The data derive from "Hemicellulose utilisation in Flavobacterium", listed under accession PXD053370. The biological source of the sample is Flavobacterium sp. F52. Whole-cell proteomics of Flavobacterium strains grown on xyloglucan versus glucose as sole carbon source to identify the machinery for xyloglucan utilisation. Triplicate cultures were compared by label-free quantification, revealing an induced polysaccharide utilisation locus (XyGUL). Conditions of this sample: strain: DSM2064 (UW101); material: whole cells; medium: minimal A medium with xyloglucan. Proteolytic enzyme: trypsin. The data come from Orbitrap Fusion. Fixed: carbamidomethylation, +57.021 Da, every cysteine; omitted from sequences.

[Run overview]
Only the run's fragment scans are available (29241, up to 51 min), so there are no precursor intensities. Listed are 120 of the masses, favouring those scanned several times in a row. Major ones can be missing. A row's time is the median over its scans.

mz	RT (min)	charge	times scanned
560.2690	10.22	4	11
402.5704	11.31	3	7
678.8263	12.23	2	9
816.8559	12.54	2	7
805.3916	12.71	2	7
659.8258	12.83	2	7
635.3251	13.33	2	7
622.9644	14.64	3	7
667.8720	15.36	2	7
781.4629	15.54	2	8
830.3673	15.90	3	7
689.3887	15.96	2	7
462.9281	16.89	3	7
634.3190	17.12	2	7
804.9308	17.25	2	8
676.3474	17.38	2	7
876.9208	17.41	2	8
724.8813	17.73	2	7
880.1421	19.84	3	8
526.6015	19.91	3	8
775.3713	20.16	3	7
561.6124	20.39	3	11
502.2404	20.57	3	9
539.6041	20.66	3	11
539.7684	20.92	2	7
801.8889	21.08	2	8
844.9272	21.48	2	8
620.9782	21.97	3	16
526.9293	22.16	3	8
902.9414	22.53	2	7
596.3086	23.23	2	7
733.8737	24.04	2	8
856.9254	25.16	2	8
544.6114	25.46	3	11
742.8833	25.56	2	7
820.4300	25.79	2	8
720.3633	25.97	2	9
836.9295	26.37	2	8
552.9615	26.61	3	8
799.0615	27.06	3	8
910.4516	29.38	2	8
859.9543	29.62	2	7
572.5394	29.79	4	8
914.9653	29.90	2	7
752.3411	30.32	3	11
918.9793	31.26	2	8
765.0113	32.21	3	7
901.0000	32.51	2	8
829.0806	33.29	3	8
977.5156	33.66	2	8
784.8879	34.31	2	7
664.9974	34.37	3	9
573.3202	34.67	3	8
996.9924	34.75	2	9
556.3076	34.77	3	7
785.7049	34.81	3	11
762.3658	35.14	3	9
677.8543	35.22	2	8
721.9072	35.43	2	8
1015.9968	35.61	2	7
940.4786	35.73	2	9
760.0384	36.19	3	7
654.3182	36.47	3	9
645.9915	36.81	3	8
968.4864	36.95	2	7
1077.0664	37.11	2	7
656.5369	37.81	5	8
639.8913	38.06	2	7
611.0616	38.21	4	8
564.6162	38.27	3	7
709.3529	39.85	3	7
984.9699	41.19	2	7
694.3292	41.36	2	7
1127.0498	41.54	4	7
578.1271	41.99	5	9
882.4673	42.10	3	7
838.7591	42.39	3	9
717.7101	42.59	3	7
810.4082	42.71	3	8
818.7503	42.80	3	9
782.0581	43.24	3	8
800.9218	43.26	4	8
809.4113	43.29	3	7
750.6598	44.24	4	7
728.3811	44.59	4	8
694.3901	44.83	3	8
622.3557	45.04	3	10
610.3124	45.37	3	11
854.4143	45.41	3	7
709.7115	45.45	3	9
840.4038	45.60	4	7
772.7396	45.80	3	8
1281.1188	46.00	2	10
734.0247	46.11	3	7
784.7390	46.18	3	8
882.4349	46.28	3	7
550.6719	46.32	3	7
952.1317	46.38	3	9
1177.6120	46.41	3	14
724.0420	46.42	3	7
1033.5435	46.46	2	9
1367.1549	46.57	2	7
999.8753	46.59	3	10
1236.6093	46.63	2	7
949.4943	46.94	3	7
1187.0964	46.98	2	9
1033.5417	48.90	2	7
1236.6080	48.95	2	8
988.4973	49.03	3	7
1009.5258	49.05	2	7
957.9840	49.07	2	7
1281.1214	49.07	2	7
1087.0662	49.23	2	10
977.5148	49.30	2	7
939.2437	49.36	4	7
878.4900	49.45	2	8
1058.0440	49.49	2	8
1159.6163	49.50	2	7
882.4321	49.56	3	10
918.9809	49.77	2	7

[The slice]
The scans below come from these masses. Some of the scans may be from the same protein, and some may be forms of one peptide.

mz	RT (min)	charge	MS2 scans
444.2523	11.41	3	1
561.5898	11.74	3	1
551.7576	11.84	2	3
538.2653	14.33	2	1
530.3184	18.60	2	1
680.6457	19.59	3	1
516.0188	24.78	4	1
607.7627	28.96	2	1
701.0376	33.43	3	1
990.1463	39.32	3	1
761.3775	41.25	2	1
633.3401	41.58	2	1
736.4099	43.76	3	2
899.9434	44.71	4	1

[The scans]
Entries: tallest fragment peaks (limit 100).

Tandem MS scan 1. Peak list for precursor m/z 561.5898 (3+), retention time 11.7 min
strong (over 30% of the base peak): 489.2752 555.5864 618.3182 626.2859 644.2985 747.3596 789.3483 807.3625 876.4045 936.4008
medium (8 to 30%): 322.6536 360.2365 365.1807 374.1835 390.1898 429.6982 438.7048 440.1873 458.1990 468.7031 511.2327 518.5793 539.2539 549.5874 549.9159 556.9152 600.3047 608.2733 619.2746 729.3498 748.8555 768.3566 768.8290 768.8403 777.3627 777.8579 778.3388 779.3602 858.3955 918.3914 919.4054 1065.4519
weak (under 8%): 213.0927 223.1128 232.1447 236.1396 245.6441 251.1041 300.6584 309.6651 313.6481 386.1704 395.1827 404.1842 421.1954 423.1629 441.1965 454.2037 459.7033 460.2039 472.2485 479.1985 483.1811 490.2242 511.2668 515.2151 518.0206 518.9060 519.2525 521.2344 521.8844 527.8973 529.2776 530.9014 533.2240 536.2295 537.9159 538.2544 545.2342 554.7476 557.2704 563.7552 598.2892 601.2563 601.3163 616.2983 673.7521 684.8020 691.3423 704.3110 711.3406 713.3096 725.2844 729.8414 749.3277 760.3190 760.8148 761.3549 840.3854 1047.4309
What each peak is: 360.24 = y3 +GRK, 489.28 = y4 +E, 618.32 = y5 +E, 309.67 = y5++, 747.36 = y6 +E, 374.18 = y6++, 876.40 = y7 +E, 438.70 = y7++, 563.76 = y9++ +SY, 691.34 = y11++ +RV, 748.86 = y12++ +D, 777.36 = y13++ +G, 518.58 = y13+++, 458.20 = b4, 557.27 = b5 +V, 644.30 = b6 +S, 322.65 = b6++, 807.36 = b7 +Y, 404.18 = b7++, 936.40 = b8 +E, 468.70 = b8++, 1065.45 = b9 +E, 533.22 = b9++, 768.83 = b13++, 472.25 = y4-NH3, 236.14 = y4-H2O++, 600.30 = y5-H2O, 300.66 = y5-H2O++, 729.35 = y6-H2O, 365.18 = y6-H2O++, 858.40 = y7-H2O, 429.70 = y7-H2O++, 511.23 = y8-H2O++, 554.75 = y9-H2O++, 768.36 = y13-H2O++, 768.84 = y13-NH3++, 440.19 = b4-H2O, 539.25 = b5-H2O, 626.29 = b6-H2O, 313.65 = b6-H2O++, 789.35 = b7-H2O, 395.18 = b7-H2O++, 918.39 = b8-H2O, 459.70 = b8-H2O++, 1047.43 = b9-H2O, 760.32 = b13-NH3++, 555.59 = parent-H2O+++, 251.10 = int(SY), 760.81 = b13-NH3++ 13C, 777.86 = y13++ 13C
ID: EGDRVSYEEEEGRK, 99%
Source protein: Cold shock protein CspA (cspV, A0A1G5BH31, Flavobacterium anhuiense)

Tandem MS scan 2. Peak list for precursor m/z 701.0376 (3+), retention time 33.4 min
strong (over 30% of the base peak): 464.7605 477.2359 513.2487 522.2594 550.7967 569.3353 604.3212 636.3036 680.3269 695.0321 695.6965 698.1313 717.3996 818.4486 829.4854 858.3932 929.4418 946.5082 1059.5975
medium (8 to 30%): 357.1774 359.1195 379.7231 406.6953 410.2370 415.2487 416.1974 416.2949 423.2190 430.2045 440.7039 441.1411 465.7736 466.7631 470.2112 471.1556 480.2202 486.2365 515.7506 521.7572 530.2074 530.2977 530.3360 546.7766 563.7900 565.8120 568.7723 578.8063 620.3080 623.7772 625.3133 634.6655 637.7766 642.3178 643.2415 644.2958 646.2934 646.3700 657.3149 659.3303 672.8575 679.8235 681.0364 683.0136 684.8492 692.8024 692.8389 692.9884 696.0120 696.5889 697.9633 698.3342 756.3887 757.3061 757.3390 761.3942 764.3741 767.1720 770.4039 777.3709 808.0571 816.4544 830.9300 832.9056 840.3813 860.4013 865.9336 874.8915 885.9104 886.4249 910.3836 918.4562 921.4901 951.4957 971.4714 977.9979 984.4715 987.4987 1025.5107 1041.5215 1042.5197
What each peak is: 604.32 = y4, 717.40 = y5 +I, 818.45 = y6 +T, 946.51 = y7 +Q, 1059.60 = y8 +L, 530.30 = y8++, 565.81 = y9++ +A, 642.32 = b5, 757.34 = b6 +D, 858.39 = b7 +T, 971.47 = b8 +I, 486.24 = b8++, 1042.52 = b9 +A, 521.76 = b9++, 464.76 = y7-H2O++, 840.38 = b7-H2O, 477.24 = b8-H2O++, 513.25 = b9-NH3++, 695.03 = parent-H2O+++, 357.18 = int(ELN), 430.20 = int(DWK)
ID: REELNDTIALQTIDWKR, 99%

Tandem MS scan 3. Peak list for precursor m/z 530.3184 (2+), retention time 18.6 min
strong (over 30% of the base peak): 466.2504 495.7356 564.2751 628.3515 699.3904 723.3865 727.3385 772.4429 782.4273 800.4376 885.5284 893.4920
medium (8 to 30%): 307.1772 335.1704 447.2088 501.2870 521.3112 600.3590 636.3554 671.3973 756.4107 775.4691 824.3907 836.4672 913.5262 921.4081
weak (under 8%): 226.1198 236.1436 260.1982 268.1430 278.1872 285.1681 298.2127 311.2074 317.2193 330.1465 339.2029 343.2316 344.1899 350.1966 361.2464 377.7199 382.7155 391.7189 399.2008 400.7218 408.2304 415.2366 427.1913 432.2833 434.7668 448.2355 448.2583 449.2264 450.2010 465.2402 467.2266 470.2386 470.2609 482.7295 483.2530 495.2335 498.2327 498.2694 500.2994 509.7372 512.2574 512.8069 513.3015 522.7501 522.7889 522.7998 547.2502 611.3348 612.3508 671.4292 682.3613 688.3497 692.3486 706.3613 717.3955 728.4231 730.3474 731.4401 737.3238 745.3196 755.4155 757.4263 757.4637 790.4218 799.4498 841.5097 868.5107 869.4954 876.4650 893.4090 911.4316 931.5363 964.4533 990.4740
What each peak is: 260.20 = y2 +LK, 361.25 = y3 +T, 432.28 = y4 +A, 775.47 = y7 +PFV, 285.17 = b2 +QR, 628.35 = b5 +PFV, 699.39 = b6 +A, 350.20 = b6++, 800.44 = b7 +T, 400.72 = b7++, 913.53 = b8 +L, 343.23 = y3-H2O, 757.46 = y7-H2O, 268.14 = b2-NH3, 512.26 = b4-NH3, 611.33 = b5-NH3, 682.36 = b6-NH3, 782.43 = b7-H2O, 391.72 = b7-H2O++, 448.26 = b8-H2O++, 600.36 = a5, 671.40 = a6, 772.44 = a7, 885.53 = a8, 521.31 = parent-H2O++, 500.30 = int(RPFV)
ID: QRPFVATLK, 98%

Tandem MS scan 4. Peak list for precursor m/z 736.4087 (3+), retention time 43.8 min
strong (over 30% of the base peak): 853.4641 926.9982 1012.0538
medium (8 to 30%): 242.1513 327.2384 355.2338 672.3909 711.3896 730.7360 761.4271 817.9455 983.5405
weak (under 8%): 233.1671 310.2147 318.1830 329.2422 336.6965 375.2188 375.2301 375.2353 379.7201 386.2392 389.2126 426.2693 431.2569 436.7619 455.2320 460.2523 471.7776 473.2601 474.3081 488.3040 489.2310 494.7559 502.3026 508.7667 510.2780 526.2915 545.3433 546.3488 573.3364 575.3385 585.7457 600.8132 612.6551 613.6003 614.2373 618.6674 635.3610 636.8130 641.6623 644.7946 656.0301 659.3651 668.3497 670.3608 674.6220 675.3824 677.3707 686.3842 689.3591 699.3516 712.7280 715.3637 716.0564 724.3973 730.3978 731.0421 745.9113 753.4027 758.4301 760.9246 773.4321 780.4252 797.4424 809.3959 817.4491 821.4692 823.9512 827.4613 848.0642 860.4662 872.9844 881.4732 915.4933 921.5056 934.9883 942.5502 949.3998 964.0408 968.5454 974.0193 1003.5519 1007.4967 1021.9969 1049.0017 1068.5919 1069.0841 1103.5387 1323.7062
What each peak is: 375.22 = y3 +LDK, 488.30 = y4 +L, 575.34 = y5 +S, 672.39 = y6 +P, 336.70 = y6++, 711.39 = y12++, 760.92 = y13++ +V, 817.95 = y14++ +N, 853.46 = y15++ +A, 927.00 = y16++ +F, 983.54 = y17++ +L, 656.03 = y17+++, 1012.05 = y18++ +G, 1068.59 = y19++ +L, 712.73 = y19+++, 242.15 = b3 +ALG, 355.23 = b4 +L, 502.30 = b5 +F, 573.34 = b6 +A, 942.55 = b9 +NVR, 471.78 = b9++, 860.47 = b16++, 670.36 = b7-NH3, 635.36 = b12-H2O++, 327.24 = a4, 474.31 = a5, 545.34 = a6, 730.74 = parent-NH3+++, 318.18 = int(GLF), 761.43 = y13++ 13C
ID: ALGLFANVRPTFTFPSLLDK, 99%
Source protein: 3-isopropylmalate dehydrogenase (leuB, A0ABY0L8E1, Flavobacterium anhuiense)

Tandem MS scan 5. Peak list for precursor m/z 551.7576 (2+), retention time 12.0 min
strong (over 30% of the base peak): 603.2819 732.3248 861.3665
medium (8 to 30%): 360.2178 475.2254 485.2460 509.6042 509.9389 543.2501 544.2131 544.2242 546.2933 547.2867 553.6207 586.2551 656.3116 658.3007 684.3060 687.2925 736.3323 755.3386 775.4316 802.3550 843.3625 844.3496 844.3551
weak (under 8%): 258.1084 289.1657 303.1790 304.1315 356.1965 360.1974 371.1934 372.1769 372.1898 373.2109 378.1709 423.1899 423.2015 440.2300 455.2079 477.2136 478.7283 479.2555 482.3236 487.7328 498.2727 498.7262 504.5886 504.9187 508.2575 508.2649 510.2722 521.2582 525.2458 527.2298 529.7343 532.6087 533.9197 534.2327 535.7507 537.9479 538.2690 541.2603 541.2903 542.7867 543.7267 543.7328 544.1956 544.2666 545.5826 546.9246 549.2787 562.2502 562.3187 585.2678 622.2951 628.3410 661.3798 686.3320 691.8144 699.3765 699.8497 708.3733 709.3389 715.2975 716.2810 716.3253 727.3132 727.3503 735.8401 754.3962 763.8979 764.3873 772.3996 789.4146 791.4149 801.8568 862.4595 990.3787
What each peak is: 289.17 = y2 +NR, 360.20 = y3 +A, 475.23 = y4 +D, 603.28 = y5 +Q, 732.32 = y6 +E, 861.37 = y7 +E, 487.73 = y8++ +I, 371.19 = b4, 585.27 = y5-H2O, 586.26 = y5-NH3, 715.30 = y6-NH3, 843.36 = y7-H2O, 844.35 = y7-NH3, 478.73 = y8-H2O++, 543.25 = parent-NH3++, 372.18 = int(IEE)
ID: AGIEEQDANR, 99%

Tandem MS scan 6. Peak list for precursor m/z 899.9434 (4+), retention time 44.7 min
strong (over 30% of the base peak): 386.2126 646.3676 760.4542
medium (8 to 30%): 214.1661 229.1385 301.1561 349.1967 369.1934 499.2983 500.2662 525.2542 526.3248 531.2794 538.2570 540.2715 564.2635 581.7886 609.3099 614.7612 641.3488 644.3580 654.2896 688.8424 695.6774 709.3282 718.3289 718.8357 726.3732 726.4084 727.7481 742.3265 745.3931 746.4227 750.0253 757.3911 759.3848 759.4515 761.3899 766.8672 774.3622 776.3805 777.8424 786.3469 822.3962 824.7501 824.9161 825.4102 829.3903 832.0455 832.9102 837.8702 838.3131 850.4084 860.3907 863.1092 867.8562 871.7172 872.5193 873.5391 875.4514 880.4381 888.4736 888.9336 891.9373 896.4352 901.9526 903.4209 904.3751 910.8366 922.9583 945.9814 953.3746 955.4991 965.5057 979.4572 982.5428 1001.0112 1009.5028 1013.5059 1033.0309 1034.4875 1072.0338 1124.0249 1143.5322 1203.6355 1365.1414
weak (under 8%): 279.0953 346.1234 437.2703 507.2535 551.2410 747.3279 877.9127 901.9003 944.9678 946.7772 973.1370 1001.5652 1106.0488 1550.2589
What each peak is: 386.21 = y3 +PNR, 499.30 = y4 +I, 646.37 = y5 +F, 759.45 = y6 +L, 872.52 = y7 +L, 1001.57 = y8 +E, 1203.64 = y10 +DS, 581.79 = b10++, 718.33 = b13++ +GES, 944.97 = b17++, 1124.02 = b20++ +QDD, 946.78 = b25+++, 369.19 = y3-NH3, 903.42 = b8-NH3, 709.33 = b13-H2O++, 718.84 = b13++ 13C
ID: AFEHQHLGEIGESLVQLQDDFDSELLFIPNR, 90%

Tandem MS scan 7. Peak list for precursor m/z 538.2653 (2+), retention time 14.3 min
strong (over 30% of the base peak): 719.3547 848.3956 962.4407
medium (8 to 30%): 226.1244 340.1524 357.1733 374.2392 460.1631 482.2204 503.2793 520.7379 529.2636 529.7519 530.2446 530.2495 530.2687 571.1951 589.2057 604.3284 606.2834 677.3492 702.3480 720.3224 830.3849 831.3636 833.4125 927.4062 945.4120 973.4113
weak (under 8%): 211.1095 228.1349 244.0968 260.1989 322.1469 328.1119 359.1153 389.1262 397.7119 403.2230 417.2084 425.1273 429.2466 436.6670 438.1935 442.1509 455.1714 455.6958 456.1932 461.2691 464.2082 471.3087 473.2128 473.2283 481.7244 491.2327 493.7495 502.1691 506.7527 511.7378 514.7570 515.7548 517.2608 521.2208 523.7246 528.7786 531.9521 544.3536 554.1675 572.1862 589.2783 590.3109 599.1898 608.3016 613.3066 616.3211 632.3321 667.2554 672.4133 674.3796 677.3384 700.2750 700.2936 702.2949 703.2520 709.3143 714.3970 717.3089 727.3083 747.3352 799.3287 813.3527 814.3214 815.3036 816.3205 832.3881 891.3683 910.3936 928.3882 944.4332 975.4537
What each peak is: 260.20 = y2 +KI, 374.24 = y3 +N, 503.28 = y4 +E, 604.33 = y5 +T, 719.35 = y6 +D, 848.40 = y7 +E, 962.44 = y8 +N, 481.72 = y8++, 228.13 = b2 +IN, 357.17 = b3 +E, 702.29 = b6 +DTE, 944.43 = b8 +NK, 830.38 = y7-H2O, 831.36 = y7-NH3, 945.41 = y8-NH3, 473.21 = y8-NH3++, 211.11 = b2-NH3, 340.15 = b3-NH3, 455.17 = b4-NH3, 927.41 = b8-NH3, 464.21 = b8-NH3++, 529.26 = parent-H2O++, 529.75 = parent-NH3++, 460.16 = int(NEDT)
ID: INEDTENKI, 99%

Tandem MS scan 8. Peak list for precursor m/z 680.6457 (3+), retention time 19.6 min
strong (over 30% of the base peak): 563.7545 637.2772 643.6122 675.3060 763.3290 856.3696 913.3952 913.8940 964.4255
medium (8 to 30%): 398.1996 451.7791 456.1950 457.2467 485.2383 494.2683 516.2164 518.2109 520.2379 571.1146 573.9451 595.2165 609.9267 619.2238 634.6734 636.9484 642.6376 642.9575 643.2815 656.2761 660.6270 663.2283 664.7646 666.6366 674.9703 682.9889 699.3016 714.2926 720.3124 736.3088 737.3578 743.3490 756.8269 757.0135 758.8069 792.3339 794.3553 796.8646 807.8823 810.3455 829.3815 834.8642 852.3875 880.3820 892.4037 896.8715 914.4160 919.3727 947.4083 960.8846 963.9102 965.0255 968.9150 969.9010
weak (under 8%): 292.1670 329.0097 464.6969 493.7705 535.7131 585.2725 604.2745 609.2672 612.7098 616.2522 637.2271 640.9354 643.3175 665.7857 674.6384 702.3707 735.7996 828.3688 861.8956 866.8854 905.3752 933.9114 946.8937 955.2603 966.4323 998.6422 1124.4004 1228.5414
What each peak is: 457.25 = y3 +FYK, 828.37 = y7, 763.33 = y13++, 856.37 = y14++ +W, 913.40 = y15++ +N, 609.27 = y15+++, 963.91 = y16++ +T, 756.83 = b13++, 792.33 = b14++ +A, 947.41 = b16++ +FY, 585.27 = b5-NH3, 674.64 = parent-H2O+++, 674.97 = parent-NH3+++, 913.89 = y15++ 13C
ID: ITNWSHRDDSDNAAFYK, 85%

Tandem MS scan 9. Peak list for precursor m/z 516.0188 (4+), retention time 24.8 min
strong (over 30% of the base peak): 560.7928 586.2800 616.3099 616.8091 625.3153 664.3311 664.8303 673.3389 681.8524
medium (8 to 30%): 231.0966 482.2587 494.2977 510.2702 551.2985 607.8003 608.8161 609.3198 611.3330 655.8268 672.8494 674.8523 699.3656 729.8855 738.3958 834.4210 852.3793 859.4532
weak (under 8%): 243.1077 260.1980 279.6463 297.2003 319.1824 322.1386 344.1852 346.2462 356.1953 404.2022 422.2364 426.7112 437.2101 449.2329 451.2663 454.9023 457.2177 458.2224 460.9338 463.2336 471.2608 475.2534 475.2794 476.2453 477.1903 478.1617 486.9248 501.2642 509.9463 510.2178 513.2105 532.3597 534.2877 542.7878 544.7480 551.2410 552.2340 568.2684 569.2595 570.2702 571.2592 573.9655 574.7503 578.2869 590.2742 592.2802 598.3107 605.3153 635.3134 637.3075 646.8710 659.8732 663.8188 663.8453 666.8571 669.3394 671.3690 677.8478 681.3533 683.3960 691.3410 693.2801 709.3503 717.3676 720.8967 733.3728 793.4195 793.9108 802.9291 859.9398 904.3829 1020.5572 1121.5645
What each peak is: 346.25 = y3 +AKK, 475.28 = y4 +E, 733.37 = y6 +EE, 834.42 = y7 +T, 510.27 = y9++ +GK, 560.79 = y10++ +T, 625.32 = y11++ +E, 681.85 = y12++ +I, 454.90 = y12+++, 738.40 = y13++ +L, 859.45 = y15++ +NQ, 231.10 = b2 +TE, 344.19 = b3 +I, 458.22 = b4 +N, 586.28 = b5 +Q, 699.37 = b6 +L, 793.91 = b14++, 501.26 = y9-H2O++, 616.31 = y11-H2O++, 616.81 = y11-NH3++, 672.85 = y12-H2O++, 673.34 = y12-NH3++, 729.89 = y13-NH3++, 793.42 = y14-H2O++, 568.27 = b5-H2O, 569.26 = b5-NH3, 681.35 = b6-H2O, 605.32 = b11-H2O++, 671.37 = a6, 243.11 = int(NQ)
ID: TEINQLIETGKTEEEAKK, 90%

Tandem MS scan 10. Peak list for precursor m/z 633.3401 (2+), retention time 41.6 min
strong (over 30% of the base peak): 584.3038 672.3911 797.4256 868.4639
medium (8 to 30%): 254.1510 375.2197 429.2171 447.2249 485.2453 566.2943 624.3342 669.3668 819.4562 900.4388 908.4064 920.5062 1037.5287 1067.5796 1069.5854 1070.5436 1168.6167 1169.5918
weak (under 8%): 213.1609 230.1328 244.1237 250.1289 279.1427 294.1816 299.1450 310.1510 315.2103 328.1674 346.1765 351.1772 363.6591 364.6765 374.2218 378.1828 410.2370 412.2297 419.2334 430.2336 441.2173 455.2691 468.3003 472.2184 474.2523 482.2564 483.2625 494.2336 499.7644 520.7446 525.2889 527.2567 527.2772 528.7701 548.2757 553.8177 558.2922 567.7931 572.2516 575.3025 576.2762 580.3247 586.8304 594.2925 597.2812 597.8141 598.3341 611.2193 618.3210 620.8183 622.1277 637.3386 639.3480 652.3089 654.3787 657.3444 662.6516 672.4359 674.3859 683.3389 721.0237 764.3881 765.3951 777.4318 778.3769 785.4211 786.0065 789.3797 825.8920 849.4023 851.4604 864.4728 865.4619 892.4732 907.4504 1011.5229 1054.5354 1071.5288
What each peak is: 375.22 = y3 +LDK, 672.39 = y6 +PSL, 819.46 = y7 +F, 410.24 = y7++, 920.51 = y8 +T, 1067.58 = y9 +F, 1168.62 = y10 +T, 346.18 = b3 +PTF, 447.22 = b4 +T, 594.29 = b5 +F, 778.38 = b7 +PS, 654.38 = y6-H2O, 525.29 = y9-H2O++, 328.17 = b3-H2O, 429.22 = b4-H2O, 576.28 = b5-H2O, 566.29 = a5, 624.33 = parent-H2O++
ID: PTFTFPSLLDK, 99%
Source protein: 3-isopropylmalate dehydrogenase (leuB, A0ABY0L8E1, Flavobacterium anhuiense)

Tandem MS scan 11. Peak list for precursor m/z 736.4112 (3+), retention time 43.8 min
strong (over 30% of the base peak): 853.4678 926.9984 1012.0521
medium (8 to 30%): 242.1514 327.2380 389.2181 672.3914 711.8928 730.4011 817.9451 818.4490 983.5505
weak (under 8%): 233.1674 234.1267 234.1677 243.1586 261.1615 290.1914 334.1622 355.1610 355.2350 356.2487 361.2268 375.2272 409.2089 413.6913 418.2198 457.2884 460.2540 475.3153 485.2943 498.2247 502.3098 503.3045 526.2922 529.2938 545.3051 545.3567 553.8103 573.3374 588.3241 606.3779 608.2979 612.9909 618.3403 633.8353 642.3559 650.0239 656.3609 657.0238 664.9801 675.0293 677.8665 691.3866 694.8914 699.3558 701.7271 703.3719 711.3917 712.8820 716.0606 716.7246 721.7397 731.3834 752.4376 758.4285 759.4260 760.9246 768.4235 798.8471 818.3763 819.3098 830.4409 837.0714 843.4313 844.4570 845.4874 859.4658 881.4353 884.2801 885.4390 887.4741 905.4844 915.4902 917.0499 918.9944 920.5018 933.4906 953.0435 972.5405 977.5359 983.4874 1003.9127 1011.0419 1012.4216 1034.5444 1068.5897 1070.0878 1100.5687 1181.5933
Same precursor as scan 4 and at about the same time. Shared peaks include that scan's y12++, y13++, y14++, y15++, y16++, y17++, y18++ and y19++.
What each peak is: 375.23 = y3 +LDK, 672.39 = y6 +PSL, 920.50 = y8 +TF, 711.39 = y12++, 760.92 = y13++ +V, 817.95 = y14++ +N, 853.47 = y15++ +A, 927.00 = y16++ +F, 983.55 = y17++ +L, 1012.05 = y18++ +G, 1068.59 = y19++ +L, 242.15 = b3 +ALG, 355.24 = b4 +L, 502.31 = b5 +F, 573.34 = b6 +A, 694.89 = b13++, 768.42 = b14++ +F, 844.46 = y15-H2O++, 759.43 = b14-H2O++, 327.24 = a4, 730.40 = parent-H2O+++, 261.16 = int(LF), 389.22 = int(GLFA), 711.89 = y12++ 13C, 818.45 = y14++ 13C
ID: ALGLFANVRPTFTFPSLLDK, 99%
Source protein: 3-isopropylmalate dehydrogenase (leuB, A0ABY0L8E1, Flavobacterium anhuiense)

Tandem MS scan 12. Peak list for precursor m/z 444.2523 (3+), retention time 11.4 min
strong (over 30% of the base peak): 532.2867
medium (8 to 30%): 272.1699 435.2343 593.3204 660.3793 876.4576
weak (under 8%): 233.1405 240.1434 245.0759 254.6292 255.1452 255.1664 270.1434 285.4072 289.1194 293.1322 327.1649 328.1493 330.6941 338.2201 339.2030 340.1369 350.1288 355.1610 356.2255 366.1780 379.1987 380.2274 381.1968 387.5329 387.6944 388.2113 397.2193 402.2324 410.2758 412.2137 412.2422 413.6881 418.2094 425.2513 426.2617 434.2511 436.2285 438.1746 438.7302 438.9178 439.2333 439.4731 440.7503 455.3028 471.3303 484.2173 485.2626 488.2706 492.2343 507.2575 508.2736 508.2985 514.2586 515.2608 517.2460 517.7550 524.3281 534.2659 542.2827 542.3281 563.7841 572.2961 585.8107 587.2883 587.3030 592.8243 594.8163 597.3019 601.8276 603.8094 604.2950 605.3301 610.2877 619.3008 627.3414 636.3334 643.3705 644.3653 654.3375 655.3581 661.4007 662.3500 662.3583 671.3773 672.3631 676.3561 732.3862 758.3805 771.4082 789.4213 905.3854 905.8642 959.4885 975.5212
What each peak is: 272.17 = y2 +PR, 435.23 = y3 +Y, 532.29 = y4 +P, 660.38 = y5 +K, 330.69 = y5++, 789.42 = y6 +E, 876.46 = y7 +S, 438.73 = y7++, 975.52 = y8 +V, 488.27 = y8++, 601.83 = y10++ +QV, 356.23 = b3 +KQV, 455.30 = b4 +V, 542.33 = b5 +S, 671.38 = b6 +E, 255.15 = y2-NH3, 418.21 = y3-NH3, 515.26 = y4-NH3, 771.41 = y6-H2O, 592.82 = y10-H2O++, 593.32 = y10-NH3++, 338.22 = b3-H2O, 339.20 = b3-NH3, 654.34 = b6-NH3
ID: KQVVSEKPYPR, 99%

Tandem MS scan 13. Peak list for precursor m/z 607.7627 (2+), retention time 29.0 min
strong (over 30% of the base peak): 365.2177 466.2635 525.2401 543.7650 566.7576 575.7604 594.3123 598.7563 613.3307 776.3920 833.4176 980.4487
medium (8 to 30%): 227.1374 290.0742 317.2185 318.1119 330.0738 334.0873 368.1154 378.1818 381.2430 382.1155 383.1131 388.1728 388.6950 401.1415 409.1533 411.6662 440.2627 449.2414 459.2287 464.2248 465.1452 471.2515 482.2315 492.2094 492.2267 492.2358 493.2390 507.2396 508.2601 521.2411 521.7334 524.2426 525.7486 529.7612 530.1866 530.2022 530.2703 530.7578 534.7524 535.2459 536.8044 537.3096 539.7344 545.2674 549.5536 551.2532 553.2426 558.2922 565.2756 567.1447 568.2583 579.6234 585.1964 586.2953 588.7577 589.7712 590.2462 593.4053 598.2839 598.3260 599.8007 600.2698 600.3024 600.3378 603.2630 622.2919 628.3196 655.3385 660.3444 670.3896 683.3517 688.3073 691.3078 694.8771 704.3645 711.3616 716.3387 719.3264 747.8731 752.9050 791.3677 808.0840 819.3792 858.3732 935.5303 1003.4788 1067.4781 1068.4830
What each peak is: 365.22 = y3 +FAK, 466.26 = y4 +T, 613.33 = y5 +F, 776.39 = y6 +Y, 388.70 = y6++, 833.42 = y7 +G, 980.45 = y8 +M[Oxidation], 1067.48 = y9 +S, 449.24 = y4-NH3, 1003.48 = y9-CH4SO, 525.24 = y9-H2O++, 318.11 = b3-CH4SO, 575.76 = parent-CH4SO++, 598.76 = parent-H2O++, 1068.48 = y9 13C
ID: M[Oxidation]SM[Oxidation]GYFTFAK, 99%

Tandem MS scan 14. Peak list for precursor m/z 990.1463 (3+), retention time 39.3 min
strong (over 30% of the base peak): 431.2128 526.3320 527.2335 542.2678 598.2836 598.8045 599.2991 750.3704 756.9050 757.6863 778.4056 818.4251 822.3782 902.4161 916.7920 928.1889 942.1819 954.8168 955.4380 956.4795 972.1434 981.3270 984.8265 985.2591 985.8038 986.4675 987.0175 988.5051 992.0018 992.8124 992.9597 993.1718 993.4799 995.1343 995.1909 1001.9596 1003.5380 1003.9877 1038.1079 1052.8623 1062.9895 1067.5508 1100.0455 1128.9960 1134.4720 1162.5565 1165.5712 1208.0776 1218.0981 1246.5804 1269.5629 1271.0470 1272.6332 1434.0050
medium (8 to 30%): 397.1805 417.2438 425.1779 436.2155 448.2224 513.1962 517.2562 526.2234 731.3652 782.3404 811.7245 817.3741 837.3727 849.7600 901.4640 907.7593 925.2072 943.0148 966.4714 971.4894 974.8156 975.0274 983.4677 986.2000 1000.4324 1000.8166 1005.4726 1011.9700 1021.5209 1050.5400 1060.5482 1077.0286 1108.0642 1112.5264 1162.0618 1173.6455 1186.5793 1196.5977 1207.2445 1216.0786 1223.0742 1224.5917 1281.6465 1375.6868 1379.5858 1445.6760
What each peak is: 417.24 = y3 +ELR, 731.37 = y6 +NAE, 901.46 = y8 +GI, 988.51 = y9 +S, 1196.60 = y11 +HA, 598.80 = y11++, 778.41 = y14++ +IFV, 1108.06 = y20++, 1165.57 = y21++ +D, 1216.08 = y22++ +T, 1272.63 = y23++ +I, 425.18 = b4, 837.37 = b15++, 955.44 = b17++ +VH, 1062.99 = b20++ +ASG, 971.49 = y9-NH3
ID: GYGFITDEETGKDIFVHASGINAEELR, 99%
Source protein: Cold shock protein CspA (cspV, A0A1G5BH31, Flavobacterium anhuiense)

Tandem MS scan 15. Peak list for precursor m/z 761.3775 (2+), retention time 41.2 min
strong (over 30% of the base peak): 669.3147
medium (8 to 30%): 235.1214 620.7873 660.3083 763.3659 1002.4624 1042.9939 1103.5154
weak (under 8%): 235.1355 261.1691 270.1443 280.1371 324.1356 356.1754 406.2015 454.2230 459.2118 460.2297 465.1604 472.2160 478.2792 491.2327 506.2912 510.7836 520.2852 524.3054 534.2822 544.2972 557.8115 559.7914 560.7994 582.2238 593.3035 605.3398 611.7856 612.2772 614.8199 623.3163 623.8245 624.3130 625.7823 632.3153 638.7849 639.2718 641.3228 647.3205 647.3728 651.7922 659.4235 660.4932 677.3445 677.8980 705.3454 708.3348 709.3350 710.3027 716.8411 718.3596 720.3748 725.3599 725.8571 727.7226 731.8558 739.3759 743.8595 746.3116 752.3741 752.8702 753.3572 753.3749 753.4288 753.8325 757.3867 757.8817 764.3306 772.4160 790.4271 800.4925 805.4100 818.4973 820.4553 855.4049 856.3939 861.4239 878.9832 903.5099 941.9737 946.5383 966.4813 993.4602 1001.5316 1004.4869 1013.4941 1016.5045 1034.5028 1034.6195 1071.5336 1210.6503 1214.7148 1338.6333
What each peak is: 478.28 = y4, 593.30 = y5 +D, 708.33 = y6 +D, 855.40 = y7 +F, 1002.46 = y8 +F, 1103.52 = y9 +T, 620.79 = y10++ +H, 669.31 = y11++ +P, 725.86 = y12++ +L, 520.29 = b5, 611.79 = y10-H2O++, 612.28 = y10-NH3++, 660.31 = y11-H2O++, 716.84 = y12-H2O++, 752.37 = parent-H2O++, 752.87 = parent-NH3++, 753.37 = parent-NH3++ 13C
ID: ALPHTFFDDVFGR, 99%

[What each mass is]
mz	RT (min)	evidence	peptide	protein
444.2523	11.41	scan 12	KQVVSEKPYPR	-
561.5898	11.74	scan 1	EGDRVSYEEEEGRK	cspV
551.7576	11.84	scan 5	AGIEEQDANR	-
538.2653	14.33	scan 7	INEDTENKI	-
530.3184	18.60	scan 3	QRPFVATLK	-
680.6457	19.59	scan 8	ITNWSHRDDSDNAAFYK	-
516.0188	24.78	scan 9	TEINQLIETGKTEEEAKK	-
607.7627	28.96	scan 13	M[Oxidation]SM[Oxidation]GYFTFAK	-
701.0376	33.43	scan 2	REELNDTIALQTIDWKR	-
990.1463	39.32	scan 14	GYGFITDEETGKDIFVHASGINAEELR	cspV
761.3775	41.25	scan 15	ALPHTFFDDVFGR	-
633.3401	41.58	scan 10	PTFTFPSLLDK	leuB
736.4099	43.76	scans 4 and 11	ALGLFANVRPTFTFPSLLDK	leuB
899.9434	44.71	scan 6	AFEHQHLGEIGESLVQLQDDFDSELLFIPNR	-

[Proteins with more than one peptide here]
- Scans 1 and 14: 2 peptides of Cold shock protein CspA (cspV, A0A1G5BH31, Flavobacterium anhuiense). These scans cover residues 14-54 of its 64 residues.
- Scans 4, 10 and 11: 2 peptides of 3-isopropylmalate dehydrogenase (leuB, A0ABY0L8E1, Flavobacterium anhuiense). These scans cover residues 99-118 of its 351 residues.